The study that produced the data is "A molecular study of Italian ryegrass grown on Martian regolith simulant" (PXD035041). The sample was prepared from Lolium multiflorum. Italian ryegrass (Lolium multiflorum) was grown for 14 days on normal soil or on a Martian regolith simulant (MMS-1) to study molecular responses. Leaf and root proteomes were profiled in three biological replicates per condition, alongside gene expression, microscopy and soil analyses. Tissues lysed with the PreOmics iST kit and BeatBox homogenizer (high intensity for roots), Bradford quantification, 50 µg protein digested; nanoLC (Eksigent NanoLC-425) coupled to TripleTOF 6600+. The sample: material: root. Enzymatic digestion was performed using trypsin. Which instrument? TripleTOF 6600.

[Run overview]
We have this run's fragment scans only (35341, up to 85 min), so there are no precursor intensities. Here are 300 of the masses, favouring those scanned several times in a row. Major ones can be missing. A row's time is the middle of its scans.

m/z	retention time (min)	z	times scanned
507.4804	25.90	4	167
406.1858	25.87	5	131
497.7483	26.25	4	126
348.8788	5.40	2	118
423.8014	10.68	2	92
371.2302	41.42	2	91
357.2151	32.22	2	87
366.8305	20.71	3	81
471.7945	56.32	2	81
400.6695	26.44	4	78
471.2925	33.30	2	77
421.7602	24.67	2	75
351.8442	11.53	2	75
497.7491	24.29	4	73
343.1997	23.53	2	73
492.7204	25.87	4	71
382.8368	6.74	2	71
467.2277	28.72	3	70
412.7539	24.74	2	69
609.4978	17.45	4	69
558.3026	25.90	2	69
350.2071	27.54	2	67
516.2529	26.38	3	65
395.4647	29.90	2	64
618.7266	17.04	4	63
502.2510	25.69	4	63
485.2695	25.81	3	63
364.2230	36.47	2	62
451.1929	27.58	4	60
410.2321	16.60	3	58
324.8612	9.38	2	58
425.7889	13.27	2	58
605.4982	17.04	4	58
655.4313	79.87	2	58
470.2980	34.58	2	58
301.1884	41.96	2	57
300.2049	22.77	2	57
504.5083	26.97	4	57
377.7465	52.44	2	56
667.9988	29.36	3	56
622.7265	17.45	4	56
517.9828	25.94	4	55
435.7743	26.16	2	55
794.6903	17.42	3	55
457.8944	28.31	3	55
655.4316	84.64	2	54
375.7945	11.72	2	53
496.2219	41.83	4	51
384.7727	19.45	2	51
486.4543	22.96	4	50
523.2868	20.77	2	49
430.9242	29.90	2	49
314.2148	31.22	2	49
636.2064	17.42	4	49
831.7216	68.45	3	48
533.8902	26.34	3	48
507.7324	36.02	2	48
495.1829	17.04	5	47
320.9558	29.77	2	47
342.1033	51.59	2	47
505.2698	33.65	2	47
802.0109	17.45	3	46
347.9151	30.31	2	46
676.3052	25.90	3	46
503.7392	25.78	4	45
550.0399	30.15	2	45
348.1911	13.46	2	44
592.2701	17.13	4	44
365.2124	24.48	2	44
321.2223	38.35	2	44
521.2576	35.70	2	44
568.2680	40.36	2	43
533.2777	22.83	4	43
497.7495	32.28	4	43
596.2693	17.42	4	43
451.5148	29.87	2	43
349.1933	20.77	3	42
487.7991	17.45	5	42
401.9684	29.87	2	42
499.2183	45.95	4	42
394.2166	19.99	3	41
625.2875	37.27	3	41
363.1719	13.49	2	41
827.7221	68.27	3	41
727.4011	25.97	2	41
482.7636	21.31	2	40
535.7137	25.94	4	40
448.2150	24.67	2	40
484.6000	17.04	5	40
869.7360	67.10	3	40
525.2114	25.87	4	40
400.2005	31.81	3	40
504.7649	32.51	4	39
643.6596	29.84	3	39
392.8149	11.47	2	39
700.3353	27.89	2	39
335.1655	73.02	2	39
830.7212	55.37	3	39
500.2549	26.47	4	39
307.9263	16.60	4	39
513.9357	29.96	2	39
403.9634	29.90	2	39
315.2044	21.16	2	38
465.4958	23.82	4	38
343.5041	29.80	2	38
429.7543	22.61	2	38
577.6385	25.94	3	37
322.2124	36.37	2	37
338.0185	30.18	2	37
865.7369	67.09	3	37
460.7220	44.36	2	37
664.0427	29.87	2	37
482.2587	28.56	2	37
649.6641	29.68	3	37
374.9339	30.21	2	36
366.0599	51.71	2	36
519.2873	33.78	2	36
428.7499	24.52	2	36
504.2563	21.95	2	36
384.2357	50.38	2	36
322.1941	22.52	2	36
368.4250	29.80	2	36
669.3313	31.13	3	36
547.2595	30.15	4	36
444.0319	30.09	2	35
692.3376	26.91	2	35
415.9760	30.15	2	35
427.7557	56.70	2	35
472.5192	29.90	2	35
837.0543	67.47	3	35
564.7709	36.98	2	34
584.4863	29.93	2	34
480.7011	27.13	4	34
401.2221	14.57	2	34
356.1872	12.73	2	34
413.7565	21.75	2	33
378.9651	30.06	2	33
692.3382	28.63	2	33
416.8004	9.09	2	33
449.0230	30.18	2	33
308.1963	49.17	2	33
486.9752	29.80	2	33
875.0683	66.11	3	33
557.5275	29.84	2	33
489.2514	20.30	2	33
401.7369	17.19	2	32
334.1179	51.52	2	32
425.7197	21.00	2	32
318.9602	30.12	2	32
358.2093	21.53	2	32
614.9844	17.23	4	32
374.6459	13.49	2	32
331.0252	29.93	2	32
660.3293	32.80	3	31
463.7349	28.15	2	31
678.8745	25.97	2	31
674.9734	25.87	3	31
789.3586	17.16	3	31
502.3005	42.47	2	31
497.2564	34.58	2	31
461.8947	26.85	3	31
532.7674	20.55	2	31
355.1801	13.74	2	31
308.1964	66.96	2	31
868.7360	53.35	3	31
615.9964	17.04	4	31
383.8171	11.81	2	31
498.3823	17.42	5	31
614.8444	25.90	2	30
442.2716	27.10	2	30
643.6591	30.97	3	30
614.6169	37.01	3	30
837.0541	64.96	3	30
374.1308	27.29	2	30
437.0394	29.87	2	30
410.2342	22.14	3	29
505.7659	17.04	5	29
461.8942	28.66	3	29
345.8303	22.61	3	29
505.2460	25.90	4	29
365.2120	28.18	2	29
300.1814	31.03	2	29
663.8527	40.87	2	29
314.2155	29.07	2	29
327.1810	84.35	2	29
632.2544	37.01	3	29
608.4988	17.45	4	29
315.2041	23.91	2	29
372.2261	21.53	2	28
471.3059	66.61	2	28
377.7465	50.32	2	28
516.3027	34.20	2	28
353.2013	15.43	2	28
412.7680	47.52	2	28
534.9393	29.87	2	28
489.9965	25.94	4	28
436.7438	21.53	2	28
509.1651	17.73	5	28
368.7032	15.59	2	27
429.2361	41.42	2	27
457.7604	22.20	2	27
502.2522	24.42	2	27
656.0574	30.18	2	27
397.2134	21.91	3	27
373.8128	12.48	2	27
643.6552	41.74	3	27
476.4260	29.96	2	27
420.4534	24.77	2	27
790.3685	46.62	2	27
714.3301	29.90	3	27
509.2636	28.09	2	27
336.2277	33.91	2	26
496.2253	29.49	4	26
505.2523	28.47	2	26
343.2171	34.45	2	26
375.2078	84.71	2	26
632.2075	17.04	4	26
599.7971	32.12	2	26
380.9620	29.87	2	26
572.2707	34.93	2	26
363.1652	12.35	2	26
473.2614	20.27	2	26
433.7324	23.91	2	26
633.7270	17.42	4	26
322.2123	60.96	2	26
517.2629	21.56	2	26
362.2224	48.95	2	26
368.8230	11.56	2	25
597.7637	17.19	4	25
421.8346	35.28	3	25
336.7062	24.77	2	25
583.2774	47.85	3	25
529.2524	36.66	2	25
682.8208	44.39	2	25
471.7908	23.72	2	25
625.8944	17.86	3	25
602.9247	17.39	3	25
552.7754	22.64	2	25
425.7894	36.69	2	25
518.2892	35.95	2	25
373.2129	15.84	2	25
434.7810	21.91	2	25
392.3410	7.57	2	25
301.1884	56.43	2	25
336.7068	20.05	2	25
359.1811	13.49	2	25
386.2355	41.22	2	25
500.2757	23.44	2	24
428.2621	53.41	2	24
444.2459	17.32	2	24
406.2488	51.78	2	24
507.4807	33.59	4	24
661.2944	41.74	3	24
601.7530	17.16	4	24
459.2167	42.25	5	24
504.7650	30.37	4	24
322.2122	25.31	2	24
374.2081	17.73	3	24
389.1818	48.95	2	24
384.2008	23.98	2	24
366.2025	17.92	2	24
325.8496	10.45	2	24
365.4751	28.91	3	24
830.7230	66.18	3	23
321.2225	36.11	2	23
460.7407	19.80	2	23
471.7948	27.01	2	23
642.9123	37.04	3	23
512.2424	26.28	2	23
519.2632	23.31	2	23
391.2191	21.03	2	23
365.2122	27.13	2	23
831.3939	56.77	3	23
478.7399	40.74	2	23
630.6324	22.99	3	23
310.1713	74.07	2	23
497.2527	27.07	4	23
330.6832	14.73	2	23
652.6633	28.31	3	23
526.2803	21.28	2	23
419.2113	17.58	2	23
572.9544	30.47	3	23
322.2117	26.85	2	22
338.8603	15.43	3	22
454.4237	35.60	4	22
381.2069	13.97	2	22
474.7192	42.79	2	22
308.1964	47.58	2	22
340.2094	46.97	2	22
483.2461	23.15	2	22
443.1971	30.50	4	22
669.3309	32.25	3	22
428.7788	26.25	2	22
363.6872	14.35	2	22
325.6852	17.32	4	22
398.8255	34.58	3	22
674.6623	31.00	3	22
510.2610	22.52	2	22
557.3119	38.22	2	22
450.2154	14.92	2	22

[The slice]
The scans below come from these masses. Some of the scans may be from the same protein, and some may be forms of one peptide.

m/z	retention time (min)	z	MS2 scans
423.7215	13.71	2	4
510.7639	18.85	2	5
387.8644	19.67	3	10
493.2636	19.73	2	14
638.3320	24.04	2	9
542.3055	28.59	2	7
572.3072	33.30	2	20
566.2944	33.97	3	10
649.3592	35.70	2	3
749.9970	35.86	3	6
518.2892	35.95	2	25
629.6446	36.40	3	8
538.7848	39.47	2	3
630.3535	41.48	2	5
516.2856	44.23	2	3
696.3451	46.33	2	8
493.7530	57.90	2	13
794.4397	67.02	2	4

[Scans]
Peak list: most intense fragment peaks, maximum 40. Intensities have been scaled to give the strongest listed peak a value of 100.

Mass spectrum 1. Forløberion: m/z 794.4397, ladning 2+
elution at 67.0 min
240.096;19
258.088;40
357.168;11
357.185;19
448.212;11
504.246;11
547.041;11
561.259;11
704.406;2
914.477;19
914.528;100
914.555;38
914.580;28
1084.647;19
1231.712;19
First choice: [+42.0106]-ASGVFGIPISVETLR - 0.90
From: 23 kDa jasmonate-induced protein-like (QYE76_048725, A0AAD8WG61)
Explained peaks:
914.528	y8
240.096	b3-H2O
1084.647	y10
1231.712	y11
357.168	b4
504.246	b5
561.259	b6
704.406	y6

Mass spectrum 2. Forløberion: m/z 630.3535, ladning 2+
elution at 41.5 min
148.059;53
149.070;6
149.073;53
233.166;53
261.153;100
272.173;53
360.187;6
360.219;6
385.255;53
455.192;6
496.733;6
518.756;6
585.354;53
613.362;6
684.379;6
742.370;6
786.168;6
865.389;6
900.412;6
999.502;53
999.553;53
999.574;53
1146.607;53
First choice: IFVDTVAEIPR - 0.99
From: Uncharacterized protein (QYE76_011090, A0AAD8TYH7)
Explained peaks:
261.153	b2
233.166	a2
272.173	y2
385.255	y3
585.354	y5
999.553	y9
1146.607	y10
360.219	b3
684.379	y6

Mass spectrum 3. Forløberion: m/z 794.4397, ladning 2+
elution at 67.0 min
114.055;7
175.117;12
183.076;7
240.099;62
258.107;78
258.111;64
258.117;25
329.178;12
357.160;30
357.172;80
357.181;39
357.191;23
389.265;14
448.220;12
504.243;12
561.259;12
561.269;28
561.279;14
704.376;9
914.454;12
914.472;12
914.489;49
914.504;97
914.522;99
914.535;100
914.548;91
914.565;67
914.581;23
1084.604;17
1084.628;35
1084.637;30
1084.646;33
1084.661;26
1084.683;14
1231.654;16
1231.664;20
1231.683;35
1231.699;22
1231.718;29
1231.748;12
The same precursor as scan 1 and at about the same time. Recurring here: that scan's b5, b6, y8, y10 and y11.
First choice: [+42.0106]-ASGVFGIPISVETLR - 0.99
From: 23 kDa jasmonate-induced protein-like (QYE76_048725, A0AAD8WG61)
Explained peaks:
914.535	y8
258.107	b3
240.099	b3-H2O
357.181	b4
1084.637	y10
561.269	b6
1231.699	y11
389.265	y3
175.117	y1
329.178	a4
504.243	b5
704.376	y6
114.055	b1
183.076	b2-H2O

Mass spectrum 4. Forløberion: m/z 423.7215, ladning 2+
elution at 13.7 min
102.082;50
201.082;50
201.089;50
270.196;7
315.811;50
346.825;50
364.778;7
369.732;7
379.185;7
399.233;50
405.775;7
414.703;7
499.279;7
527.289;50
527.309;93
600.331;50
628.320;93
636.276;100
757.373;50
First choice: LREQTEA - 0.99
From: 60S ribosomal protein L37a (QYE76_015693, A0AAD8U4V7)
Explained peaks:
628.320	b5
201.089	y2-H2O
399.233	b3
527.289	b4
600.331	a5
757.373	b6
270.196	b2
379.185	b6(2+)
414.703	parent-H2O(2+)

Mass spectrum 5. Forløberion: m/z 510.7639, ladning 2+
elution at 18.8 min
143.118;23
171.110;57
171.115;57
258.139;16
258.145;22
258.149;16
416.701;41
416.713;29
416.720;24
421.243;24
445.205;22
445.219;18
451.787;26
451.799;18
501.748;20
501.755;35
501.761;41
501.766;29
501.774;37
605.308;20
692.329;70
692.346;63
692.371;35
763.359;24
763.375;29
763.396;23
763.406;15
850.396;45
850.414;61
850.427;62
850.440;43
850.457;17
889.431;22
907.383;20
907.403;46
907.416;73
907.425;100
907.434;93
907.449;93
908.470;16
First choice: LGSASTDLEK - 0.99
From: ATP synthase subunit delta', mitochondrial (QYE76_041230, A0AAD8TEG2)
Explained peaks:
907.434	y9
692.346	y6
850.414	y8
171.110	b2
416.701	y8-H2O(2+)
501.761	parent-H2O(2+)
763.375	y7
143.118	a2
258.145	b3
889.431	y9-H2O
605.308	y5
445.219	y9-H2O(2+)

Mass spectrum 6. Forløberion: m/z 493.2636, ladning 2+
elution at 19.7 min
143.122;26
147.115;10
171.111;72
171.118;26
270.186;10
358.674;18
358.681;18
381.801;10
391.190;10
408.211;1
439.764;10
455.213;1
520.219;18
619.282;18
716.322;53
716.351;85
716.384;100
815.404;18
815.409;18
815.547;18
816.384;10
First choice: AVVPVEEDK - 0.99
From: Remorin (QYE76_045166, A0AAD8WZT8)
Explained peaks:
716.351	y6
171.111	b2
143.122	a2
358.674	y6(2+)
520.219	y4
619.282	y5
815.409	y7
147.115	y1
270.186	b3
391.190	y3
408.211	y7(2+)
455.213	internal PVEE

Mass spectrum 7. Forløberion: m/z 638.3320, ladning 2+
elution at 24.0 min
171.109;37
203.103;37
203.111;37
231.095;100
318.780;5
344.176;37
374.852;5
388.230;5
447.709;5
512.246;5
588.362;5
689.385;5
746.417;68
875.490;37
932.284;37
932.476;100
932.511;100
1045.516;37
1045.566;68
First choice: TEIGEGTTVNVR - 0.99
From: 23 kDa jasmonate-induced protein-like (QYE76_048725, A0AAD8WG61)
Explained peaks:
231.095	b2
932.476	y9
746.417	y7
1045.566	y10
171.109	internal IG
203.103	a2
344.176	b3
875.490	y8
388.230	y3
512.246	b5-H2O
588.362	y5
689.385	y6

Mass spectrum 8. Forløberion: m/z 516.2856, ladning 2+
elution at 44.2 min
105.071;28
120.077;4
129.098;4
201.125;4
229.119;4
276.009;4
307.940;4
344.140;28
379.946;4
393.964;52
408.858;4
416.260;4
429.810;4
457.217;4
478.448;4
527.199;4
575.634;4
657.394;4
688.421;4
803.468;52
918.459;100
First choice: LDDLLSDLK - 0.98
From: RRM domain-containing protein (QYE76_060940, A0AAD8S100)
Explained peaks:
918.459	y8
803.468	y7
344.140	b3
129.098	y1-H2O
201.125	a2
229.119	b2
457.217	b4
688.421	y6

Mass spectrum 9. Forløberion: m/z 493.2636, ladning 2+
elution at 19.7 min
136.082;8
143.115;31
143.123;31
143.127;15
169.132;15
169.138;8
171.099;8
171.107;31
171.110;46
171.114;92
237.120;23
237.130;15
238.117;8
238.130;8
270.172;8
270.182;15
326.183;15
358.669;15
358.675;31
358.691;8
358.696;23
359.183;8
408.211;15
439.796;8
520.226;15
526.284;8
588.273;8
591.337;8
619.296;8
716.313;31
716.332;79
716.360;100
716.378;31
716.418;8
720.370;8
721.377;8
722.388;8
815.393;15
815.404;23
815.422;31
Same precursor as scan 6 and at about the same time. Recurring here: scan 6's b2, b3, y4, y5, y6, y6(2+), y7 and y7(2+).
First choice: AVVPVEEDK - 0.98
From: Remorin (QYE76_045166, A0AAD8WZT8)
Explained peaks:
716.360	y6
171.114	b2
143.115	a2
358.675	y6(2+)
815.422	y7
270.182	b3
408.211	y7(2+)
520.226	y4
359.183	y6(2+)+i
619.296	y5

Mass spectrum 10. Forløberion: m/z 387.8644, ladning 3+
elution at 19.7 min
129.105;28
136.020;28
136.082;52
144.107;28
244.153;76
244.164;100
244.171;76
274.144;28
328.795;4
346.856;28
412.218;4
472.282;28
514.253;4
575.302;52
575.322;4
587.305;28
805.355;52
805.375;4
First choice: KPEGYDDIPK - 0.99
From: Calreticulin (QYE76_060481, A0AAD8W3U3)
Explained peaks:
244.164	y2
575.302	b5
805.355	b7
129.105	y1-H2O
472.282	y4
587.305	y5
412.218	b4

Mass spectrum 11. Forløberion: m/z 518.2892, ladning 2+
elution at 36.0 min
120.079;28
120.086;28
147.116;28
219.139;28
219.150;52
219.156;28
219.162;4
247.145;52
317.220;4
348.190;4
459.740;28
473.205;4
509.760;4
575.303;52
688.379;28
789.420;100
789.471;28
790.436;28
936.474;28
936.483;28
First choice: VFTLEEVAK - 0.99
From: Cytochrome b5 heme-binding domain-containing protein (QYE76_059089, A0AAD8WT10)
Explained peaks:
789.420	y7
219.150	a2
247.145	b2
575.303	y5
120.079	imm F
147.116	y1
459.740	y8-H2O(2+)
688.379	y6
790.436	y7+i
936.483	y8
317.220	y3
348.190	b3
509.760	parent-NH3(2+)

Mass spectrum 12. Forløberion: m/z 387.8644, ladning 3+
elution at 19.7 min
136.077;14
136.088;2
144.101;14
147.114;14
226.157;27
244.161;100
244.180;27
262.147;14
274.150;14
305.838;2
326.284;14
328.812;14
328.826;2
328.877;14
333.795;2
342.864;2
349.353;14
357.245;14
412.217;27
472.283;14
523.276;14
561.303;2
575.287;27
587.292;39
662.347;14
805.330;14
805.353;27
Same precursor as scan 10 and at about the same time. The peaks in common include that scan's b4, y2, y4 and y5.
First choice: KPEGYDDIPK - 0.99
From: Calreticulin (QYE76_060481, A0AAD8W3U3)
Explained peaks:
244.161	y2
587.292	y5
226.157	b2
412.217	b4
575.287	b5
136.077	imm Y
147.114	y1
357.245	y3
472.283	y4
805.330	b7

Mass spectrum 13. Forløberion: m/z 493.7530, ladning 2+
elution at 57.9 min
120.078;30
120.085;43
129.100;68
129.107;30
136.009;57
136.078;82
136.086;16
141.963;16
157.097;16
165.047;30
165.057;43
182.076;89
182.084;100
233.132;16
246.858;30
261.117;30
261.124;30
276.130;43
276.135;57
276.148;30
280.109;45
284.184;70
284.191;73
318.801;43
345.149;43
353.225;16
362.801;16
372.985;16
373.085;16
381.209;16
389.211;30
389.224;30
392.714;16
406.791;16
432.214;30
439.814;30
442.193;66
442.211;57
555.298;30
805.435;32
First choice: GVFQLPYY - 0.99
From: 23 kDa jasmonate-induced protein-like (QYE76_048725, A0AAD8WG61)
Explained peaks:
182.084	y1
136.078	imm Y
129.100	a2
442.193	y3
120.085	imm F
345.149	y2
805.435	b7
389.224	internal FQL
432.214	b4
555.298	y4
157.097	b2

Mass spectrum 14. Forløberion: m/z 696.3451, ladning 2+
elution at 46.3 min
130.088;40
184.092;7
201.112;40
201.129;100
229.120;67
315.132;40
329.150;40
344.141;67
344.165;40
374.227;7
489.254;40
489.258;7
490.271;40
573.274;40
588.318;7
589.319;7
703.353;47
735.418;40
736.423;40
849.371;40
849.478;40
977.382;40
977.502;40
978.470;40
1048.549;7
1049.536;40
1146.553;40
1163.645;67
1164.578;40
First choice: DIDAQNFVDNLK - 0.99
From: a variant or close relative of 23 kDa jasmonate-induced protein-like (QYE76_048725, A0AAD8WG61)
Explained peaks:
201.129	a2
229.120	b2
344.141	b3
130.088	y1-NH3
315.132	internal DAQ
329.150	internal VDN
573.274	y10-H2O(2+)
735.418	y6
849.478	y7
977.502	y8
1146.553	y10-NH3
374.227	y3
489.258	y4
588.318	y5
1048.549	y9

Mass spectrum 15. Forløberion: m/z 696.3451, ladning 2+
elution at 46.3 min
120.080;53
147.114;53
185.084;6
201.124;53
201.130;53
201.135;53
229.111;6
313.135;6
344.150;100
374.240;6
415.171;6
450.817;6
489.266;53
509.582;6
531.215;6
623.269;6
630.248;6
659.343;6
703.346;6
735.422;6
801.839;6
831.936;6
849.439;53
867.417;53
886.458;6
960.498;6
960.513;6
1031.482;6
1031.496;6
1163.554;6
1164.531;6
The same precursor as scan 14 and at about the same time. Recurring here: scan 14's b3, y4 and y6.
First choice: DIDAQNFVDNLK - 0.99
From: a variant or close relative of 23 kDa jasmonate-induced protein-like (QYE76_048725, A0AAD8WG61)
Explained peaks:
344.150	b3
120.080	imm F
147.114	y1
201.124	a2
489.266	y4
849.439	y7
229.111	b2
374.240	y3
415.171	b4
735.422	y6
960.498	y8-NH3
1031.496	y9-NH3
1163.554	y10

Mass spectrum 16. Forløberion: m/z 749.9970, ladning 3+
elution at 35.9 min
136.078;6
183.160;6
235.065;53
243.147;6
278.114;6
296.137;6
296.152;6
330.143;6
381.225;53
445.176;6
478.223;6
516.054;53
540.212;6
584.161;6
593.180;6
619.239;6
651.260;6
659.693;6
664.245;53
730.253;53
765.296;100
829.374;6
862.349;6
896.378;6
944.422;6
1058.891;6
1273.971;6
First choice: ATGEYNEPISQNDVADYAM[+31.9898]K - 0.30
From: 23 kDa jasmonate-induced protein-like (QYE76_048725, A0AAD8WG61), if the peptide is right
Explained peaks:
765.296	b7
136.078	imm Y
330.143	y5(2+)
619.239	b6-NH3
829.374	y7
862.349	b8
944.422	y8

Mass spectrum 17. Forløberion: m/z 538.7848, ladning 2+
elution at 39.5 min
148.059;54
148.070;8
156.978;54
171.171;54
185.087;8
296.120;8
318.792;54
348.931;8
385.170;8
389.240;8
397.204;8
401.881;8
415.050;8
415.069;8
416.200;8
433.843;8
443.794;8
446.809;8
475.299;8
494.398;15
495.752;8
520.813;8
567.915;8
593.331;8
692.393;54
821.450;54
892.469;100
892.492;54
First choice: SPAEVFDALK - 0.90
From: phosphoenolpyruvate carboxylase (QYE76_004492, A0AAD8RTB9)
Explained peaks:
892.469	y8
692.393	y6
821.450	y7
185.087	b2
385.170	b4
397.204	internal PAEV
593.331	y5

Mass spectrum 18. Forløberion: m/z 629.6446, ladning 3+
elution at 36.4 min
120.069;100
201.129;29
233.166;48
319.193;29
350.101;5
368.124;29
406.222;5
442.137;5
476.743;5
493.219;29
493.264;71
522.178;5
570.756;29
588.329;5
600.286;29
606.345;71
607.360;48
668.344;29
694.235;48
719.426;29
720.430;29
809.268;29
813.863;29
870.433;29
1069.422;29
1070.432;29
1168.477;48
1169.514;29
First choice: FLDDHPGGDDVLLSSTAK - 0.90
From: Cytochrome b5 heme-binding domain-containing protein (QYE76_059089, A0AAD8WT10)
Explained peaks:
493.264	y5
606.345	y6
233.166	a2
1168.477	b11
201.129	y2-NH3
319.193	y3
368.124	internal DDH
719.426	y7
813.863	y16(2+)
870.433	y17(2+)
1069.422	b10
1070.432	b10+i
406.222	y4
588.329	y6-H2O

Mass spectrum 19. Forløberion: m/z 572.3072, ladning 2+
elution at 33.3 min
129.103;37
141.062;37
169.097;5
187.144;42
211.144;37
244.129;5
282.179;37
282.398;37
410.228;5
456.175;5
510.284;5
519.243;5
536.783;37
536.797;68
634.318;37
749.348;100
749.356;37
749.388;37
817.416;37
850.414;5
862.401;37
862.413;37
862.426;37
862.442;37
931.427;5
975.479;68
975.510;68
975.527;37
First choice: APLIDNPEFK - 0.99
From: Calreticulin (QYE76_060481, A0AAD8W3U3)
Explained peaks:
749.348	y6
975.510	y8
129.103	y1-H2O
282.179	b3
536.783	y9(2+)
634.318	y5
862.426	y7
169.097	b2
456.175	internal DNPE
510.284	b5
850.414	b8

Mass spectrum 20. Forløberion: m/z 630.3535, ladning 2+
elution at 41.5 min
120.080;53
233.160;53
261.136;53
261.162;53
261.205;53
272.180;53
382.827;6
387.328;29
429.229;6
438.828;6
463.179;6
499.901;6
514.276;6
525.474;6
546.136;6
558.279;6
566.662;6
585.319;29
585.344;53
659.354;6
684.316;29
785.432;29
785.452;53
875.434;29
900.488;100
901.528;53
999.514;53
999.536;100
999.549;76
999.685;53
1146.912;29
Same precursor as scan 2 and at about the same time. Shared peaks include scan 2's y2, y5 and y9.
First choice: IFVDTVAEIPR - 0.99
From: Uncharacterized protein (QYE76_011090, A0AAD8TYH7)
Explained peaks:
900.488	y8
999.549	y9
120.080	imm F
233.160	a2
261.162	b2
272.180	y2
585.344	y5
785.452	y7
875.434	b8
558.279	b5-H2O

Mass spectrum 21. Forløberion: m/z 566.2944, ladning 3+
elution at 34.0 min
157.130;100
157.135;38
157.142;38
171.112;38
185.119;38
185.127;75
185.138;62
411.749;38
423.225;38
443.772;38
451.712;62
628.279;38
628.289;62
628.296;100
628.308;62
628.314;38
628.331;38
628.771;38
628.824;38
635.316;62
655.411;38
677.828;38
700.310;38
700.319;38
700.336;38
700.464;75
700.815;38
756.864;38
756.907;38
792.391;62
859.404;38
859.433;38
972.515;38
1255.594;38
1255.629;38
First choice: IAIGSPGELSHPDTFR - 0.99
From: Tonoplast intrinsic protein (QYE76_058450, A0AAD8T5H2)
Explained peaks:
185.127	b2
628.308	y11(2+)
635.316	y5
792.391	y15(2+)
157.135	a2
423.225	y3
628.824	b13-H2O(2+)
700.336	y13(2+)
756.864	y14(2+)
859.404	y7
972.515	y8
1255.594	y11

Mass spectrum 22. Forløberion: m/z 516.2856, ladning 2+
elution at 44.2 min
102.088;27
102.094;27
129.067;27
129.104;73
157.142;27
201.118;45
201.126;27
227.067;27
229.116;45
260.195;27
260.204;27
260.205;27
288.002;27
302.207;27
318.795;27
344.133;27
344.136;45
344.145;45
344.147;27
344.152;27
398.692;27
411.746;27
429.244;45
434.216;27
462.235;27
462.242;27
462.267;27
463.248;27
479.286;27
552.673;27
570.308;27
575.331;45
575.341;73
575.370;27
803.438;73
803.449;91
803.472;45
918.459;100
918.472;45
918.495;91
The same precursor as scan 8 and at about the same time. Shared peaks include that scan's b2, b3 and y8.
First choice: LDDLLSDLK - 0.99
From: RRM domain-containing protein (QYE76_060940, A0AAD8S100)
Explained peaks:
803.449	y7
129.104	y1-H2O
575.341	y5
229.116	b2
344.145	b3
918.472	y8
201.126	a2
260.195	y2
462.267	y4
570.308	b5

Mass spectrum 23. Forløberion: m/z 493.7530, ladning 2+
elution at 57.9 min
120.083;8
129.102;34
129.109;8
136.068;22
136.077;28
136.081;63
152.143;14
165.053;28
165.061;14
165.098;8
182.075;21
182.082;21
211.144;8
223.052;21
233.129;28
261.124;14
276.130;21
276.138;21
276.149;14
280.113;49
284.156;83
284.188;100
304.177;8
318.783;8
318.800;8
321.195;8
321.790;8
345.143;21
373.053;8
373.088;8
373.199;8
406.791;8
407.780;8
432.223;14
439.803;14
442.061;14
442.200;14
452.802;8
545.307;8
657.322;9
Same precursor as scan 13 and at about the same time. The peaks in common include scan 13's b4, y1, y2 and y3.
First choice: GVFQLPYY - 0.99
From: 23 kDa jasmonate-induced protein-like (QYE76_048725, A0AAD8WG61)
Explained peaks:
129.102	a2
136.077	imm Y
182.082	y1
345.143	y2
432.223	b4
442.200	y3
120.083	imm F
545.307	b5

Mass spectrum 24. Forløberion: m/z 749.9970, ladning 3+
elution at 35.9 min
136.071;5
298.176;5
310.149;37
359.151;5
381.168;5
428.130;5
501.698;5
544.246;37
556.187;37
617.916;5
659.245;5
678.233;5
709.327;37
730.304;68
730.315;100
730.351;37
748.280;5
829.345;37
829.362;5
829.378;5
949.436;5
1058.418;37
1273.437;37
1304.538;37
First choice: ATGEYNEPISQNDVADYAM[+31.9898]K - 0.40
From: 23 kDa jasmonate-induced protein-like (QYE76_048725, A0AAD8WG61), if the peptide is right
Explained peaks:
730.304	y6
310.149	y2
544.246	y4
1058.418	y9
1304.538	b12
136.071	imm Y
298.176	internal PIS
359.151	b4
381.168	y3
659.245	y5
748.280	b7-NH3
829.378	y7

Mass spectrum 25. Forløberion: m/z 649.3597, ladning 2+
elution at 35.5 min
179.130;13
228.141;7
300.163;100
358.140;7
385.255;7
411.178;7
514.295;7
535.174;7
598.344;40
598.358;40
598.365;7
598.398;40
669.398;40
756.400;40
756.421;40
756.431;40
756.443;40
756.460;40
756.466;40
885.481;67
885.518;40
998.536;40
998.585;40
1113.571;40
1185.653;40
First choice: LADLESAPAALAR - 0.99
From: phosphoenolpyruvate carboxylase (QYE76_004492, A0AAD8RTB9)
Explained peaks:
300.163	b3
885.481	y9
669.398	y7
756.431	y8
998.585	y10
1113.571	y11
228.141	y2-H2O
598.365	y6

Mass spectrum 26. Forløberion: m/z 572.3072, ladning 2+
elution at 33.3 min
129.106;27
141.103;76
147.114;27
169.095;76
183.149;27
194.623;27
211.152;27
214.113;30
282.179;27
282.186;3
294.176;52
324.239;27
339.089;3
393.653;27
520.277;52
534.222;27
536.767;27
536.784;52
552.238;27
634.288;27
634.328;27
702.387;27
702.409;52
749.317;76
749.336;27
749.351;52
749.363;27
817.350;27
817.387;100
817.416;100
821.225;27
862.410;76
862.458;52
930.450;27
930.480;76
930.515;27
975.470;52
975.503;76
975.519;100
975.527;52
Same precursor as scan 19 and at about the same time. The peaks in common include that scan's b2, b3, y5, y6, y7, y8 and y9(2+).
First choice: APLIDNPEFK - 0.99
From: Calreticulin (QYE76_060481, A0AAD8W3U3)
Explained peaks:
975.519	y8
141.103	a2
169.095	b2
862.410	y7
294.176	y2
520.277	y4
536.784	y9(2+)
749.351	y6
147.114	y1
282.179	b3
634.328	y5

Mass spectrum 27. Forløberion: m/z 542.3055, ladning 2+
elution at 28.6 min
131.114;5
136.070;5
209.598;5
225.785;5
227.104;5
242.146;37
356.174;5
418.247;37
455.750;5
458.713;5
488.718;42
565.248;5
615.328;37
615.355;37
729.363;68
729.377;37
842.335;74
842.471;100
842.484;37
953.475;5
First choice: LQINPELEK - 0.85
From: Formate dehydrogenase, mitochondrial (QYE76_029710, A0AAD8QP39)
Explained peaks:
842.471	y7
242.146	b2
615.328	y5
729.377	y6
356.174	y6-H2O(2+)
953.475	y8-NH3

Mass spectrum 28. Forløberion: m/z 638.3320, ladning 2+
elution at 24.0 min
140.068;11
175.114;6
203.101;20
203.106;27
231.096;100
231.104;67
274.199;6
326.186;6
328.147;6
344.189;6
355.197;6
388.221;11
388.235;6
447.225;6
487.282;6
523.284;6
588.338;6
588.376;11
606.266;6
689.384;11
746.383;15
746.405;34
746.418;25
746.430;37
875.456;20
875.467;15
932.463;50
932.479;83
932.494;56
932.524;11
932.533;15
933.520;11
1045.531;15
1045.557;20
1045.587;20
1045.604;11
Same precursor as scan 7 and at about the same time. Shared peaks include scan 7's b2, y3, y6, y7, y9 and y10.
First choice: TEIGEGTTVNVR - 0.99
From: 23 kDa jasmonate-induced protein-like (QYE76_048725, A0AAD8WG61)
Explained peaks:
231.096	b2
932.479	y9
746.418	y7
203.101	a2
875.456	y8
1045.557	y10
689.384	y6
175.114	y1
344.189	b3
388.235	y3
487.282	y4
523.284	y10(2+)
588.338	y5

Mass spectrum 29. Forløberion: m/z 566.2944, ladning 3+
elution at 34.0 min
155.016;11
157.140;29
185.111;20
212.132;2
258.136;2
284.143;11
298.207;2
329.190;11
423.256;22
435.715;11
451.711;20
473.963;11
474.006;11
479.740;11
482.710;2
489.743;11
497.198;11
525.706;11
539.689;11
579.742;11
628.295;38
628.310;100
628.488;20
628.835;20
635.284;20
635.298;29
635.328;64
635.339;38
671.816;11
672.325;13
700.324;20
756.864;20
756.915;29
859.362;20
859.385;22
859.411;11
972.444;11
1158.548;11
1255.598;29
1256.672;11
The same precursor as scan 21 and at about the same time. The peaks in common include that scan's y5, y7, y11, y11(2+), y13(2+) and y14(2+).
First choice: IAIGSPGELSHPDTFR - 0.90
From: Tonoplast intrinsic protein (QYE76_058450, A0AAD8T5H2)
Explained peaks:
628.310	y11(2+)
635.328	y5
1255.598	y11
628.835	b13-H2O(2+)
700.324	y13(2+)
756.864	y14(2+)
672.325	y12(2+)+i
671.816	y12(2+)
859.411	y7
1158.548	y10
1256.672	b13-H2O
298.207	b3

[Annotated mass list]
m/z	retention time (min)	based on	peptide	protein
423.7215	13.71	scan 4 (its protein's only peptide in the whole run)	LREQTEA	60S ribosomal protein L37a (A0AAD8U4V7) (rests on one peptide)
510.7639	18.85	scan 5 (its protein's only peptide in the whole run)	LGSASTDLEK	ATP synthase subunit delta', mitochondrial (A0AAD8TEG2) (rests on one peptide)
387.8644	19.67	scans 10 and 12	KPEGYDDIPK	Calreticulin (A0AAD8W3U3)
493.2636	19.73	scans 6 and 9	AVVPVEEDK	Remorin (A0AAD8WZT8)
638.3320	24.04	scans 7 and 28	TEIGEGTTVNVR	23 kDa jasmonate-induced protein-like (A0AAD8WG61)
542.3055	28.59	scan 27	LQINPELEK	Formate dehydrogenase, mitochondrial (A0AAD8QP39)
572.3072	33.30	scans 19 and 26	APLIDNPEFK	Calreticulin (A0AAD8W3U3)
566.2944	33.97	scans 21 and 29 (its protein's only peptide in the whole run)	IAIGSPGELSHPDTFR	Tonoplast intrinsic protein (A0AAD8T5H2) (rests on one peptide)
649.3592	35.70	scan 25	LADLESAPAALAR	phosphoenolpyruvate carboxylase (A0AAD8RTB9)
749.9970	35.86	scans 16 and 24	ATGEYNEPISQNDVADYAM[+31.9898]K (only a guess)	23 kDa jasmonate-induced protein-like (A0AAD8WG61), if the peptide is right
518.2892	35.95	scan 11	VFTLEEVAK	Cytochrome b5 heme-binding domain-containing protein (A0AAD8WT10)
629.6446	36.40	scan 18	FLDDHPGGDDVLLSSTAK	Cytochrome b5 heme-binding domain-containing protein (A0AAD8WT10)
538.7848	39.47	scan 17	SPAEVFDALK	phosphoenolpyruvate carboxylase (A0AAD8RTB9)
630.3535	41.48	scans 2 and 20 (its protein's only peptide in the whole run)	IFVDTVAEIPR	Uncharacterized protein (A0AAD8TYH7) (rests on one peptide)
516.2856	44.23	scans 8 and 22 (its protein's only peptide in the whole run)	LDDLLSDLK	RRM domain-containing protein (A0AAD8S100) (rests on one peptide)
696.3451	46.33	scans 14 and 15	DIDAQNFVDNLK	a variant or close relative of 23 kDa jasmonate-induced protein-like (A0AAD8WG61)
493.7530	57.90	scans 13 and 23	GVFQLPYY	23 kDa jasmonate-induced protein-like (A0AAD8WG61)
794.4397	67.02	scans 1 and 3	[+42.0106]-ASGVFGIPISVETLR	23 kDa jasmonate-induced protein-like (A0AAD8WG61)

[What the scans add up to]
- Scans 1, 3, 7, 13, 14, 15, 23 and 28: 4 peptides of 23 kDa jasmonate-induced protein-like (QYE76_048725, A0AAD8WG61) or of its close relatives. Scans 16 and 24 may belong here too.
- Scans 10, 12, 19 and 26: 2 peptides of Calreticulin (QYE76_060481, A0AAD8W3U3). These scans cover residues 241-250 and 301-310 of its 442 residues.
- Scans 11 and 18: 2 peptides of Cytochrome b5 heme-binding domain-containing protein (QYE76_059089, A0AAD8WT10). These scans cover residues 80-88 and 109-126 of its 209 residues.
- Scans 17 and 25: 2 peptides of phosphoenolpyruvate carboxylase (QYE76_004492, A0AAD8RTB9). These scans cover residues 158-167 and 568-580 of its 971 residues.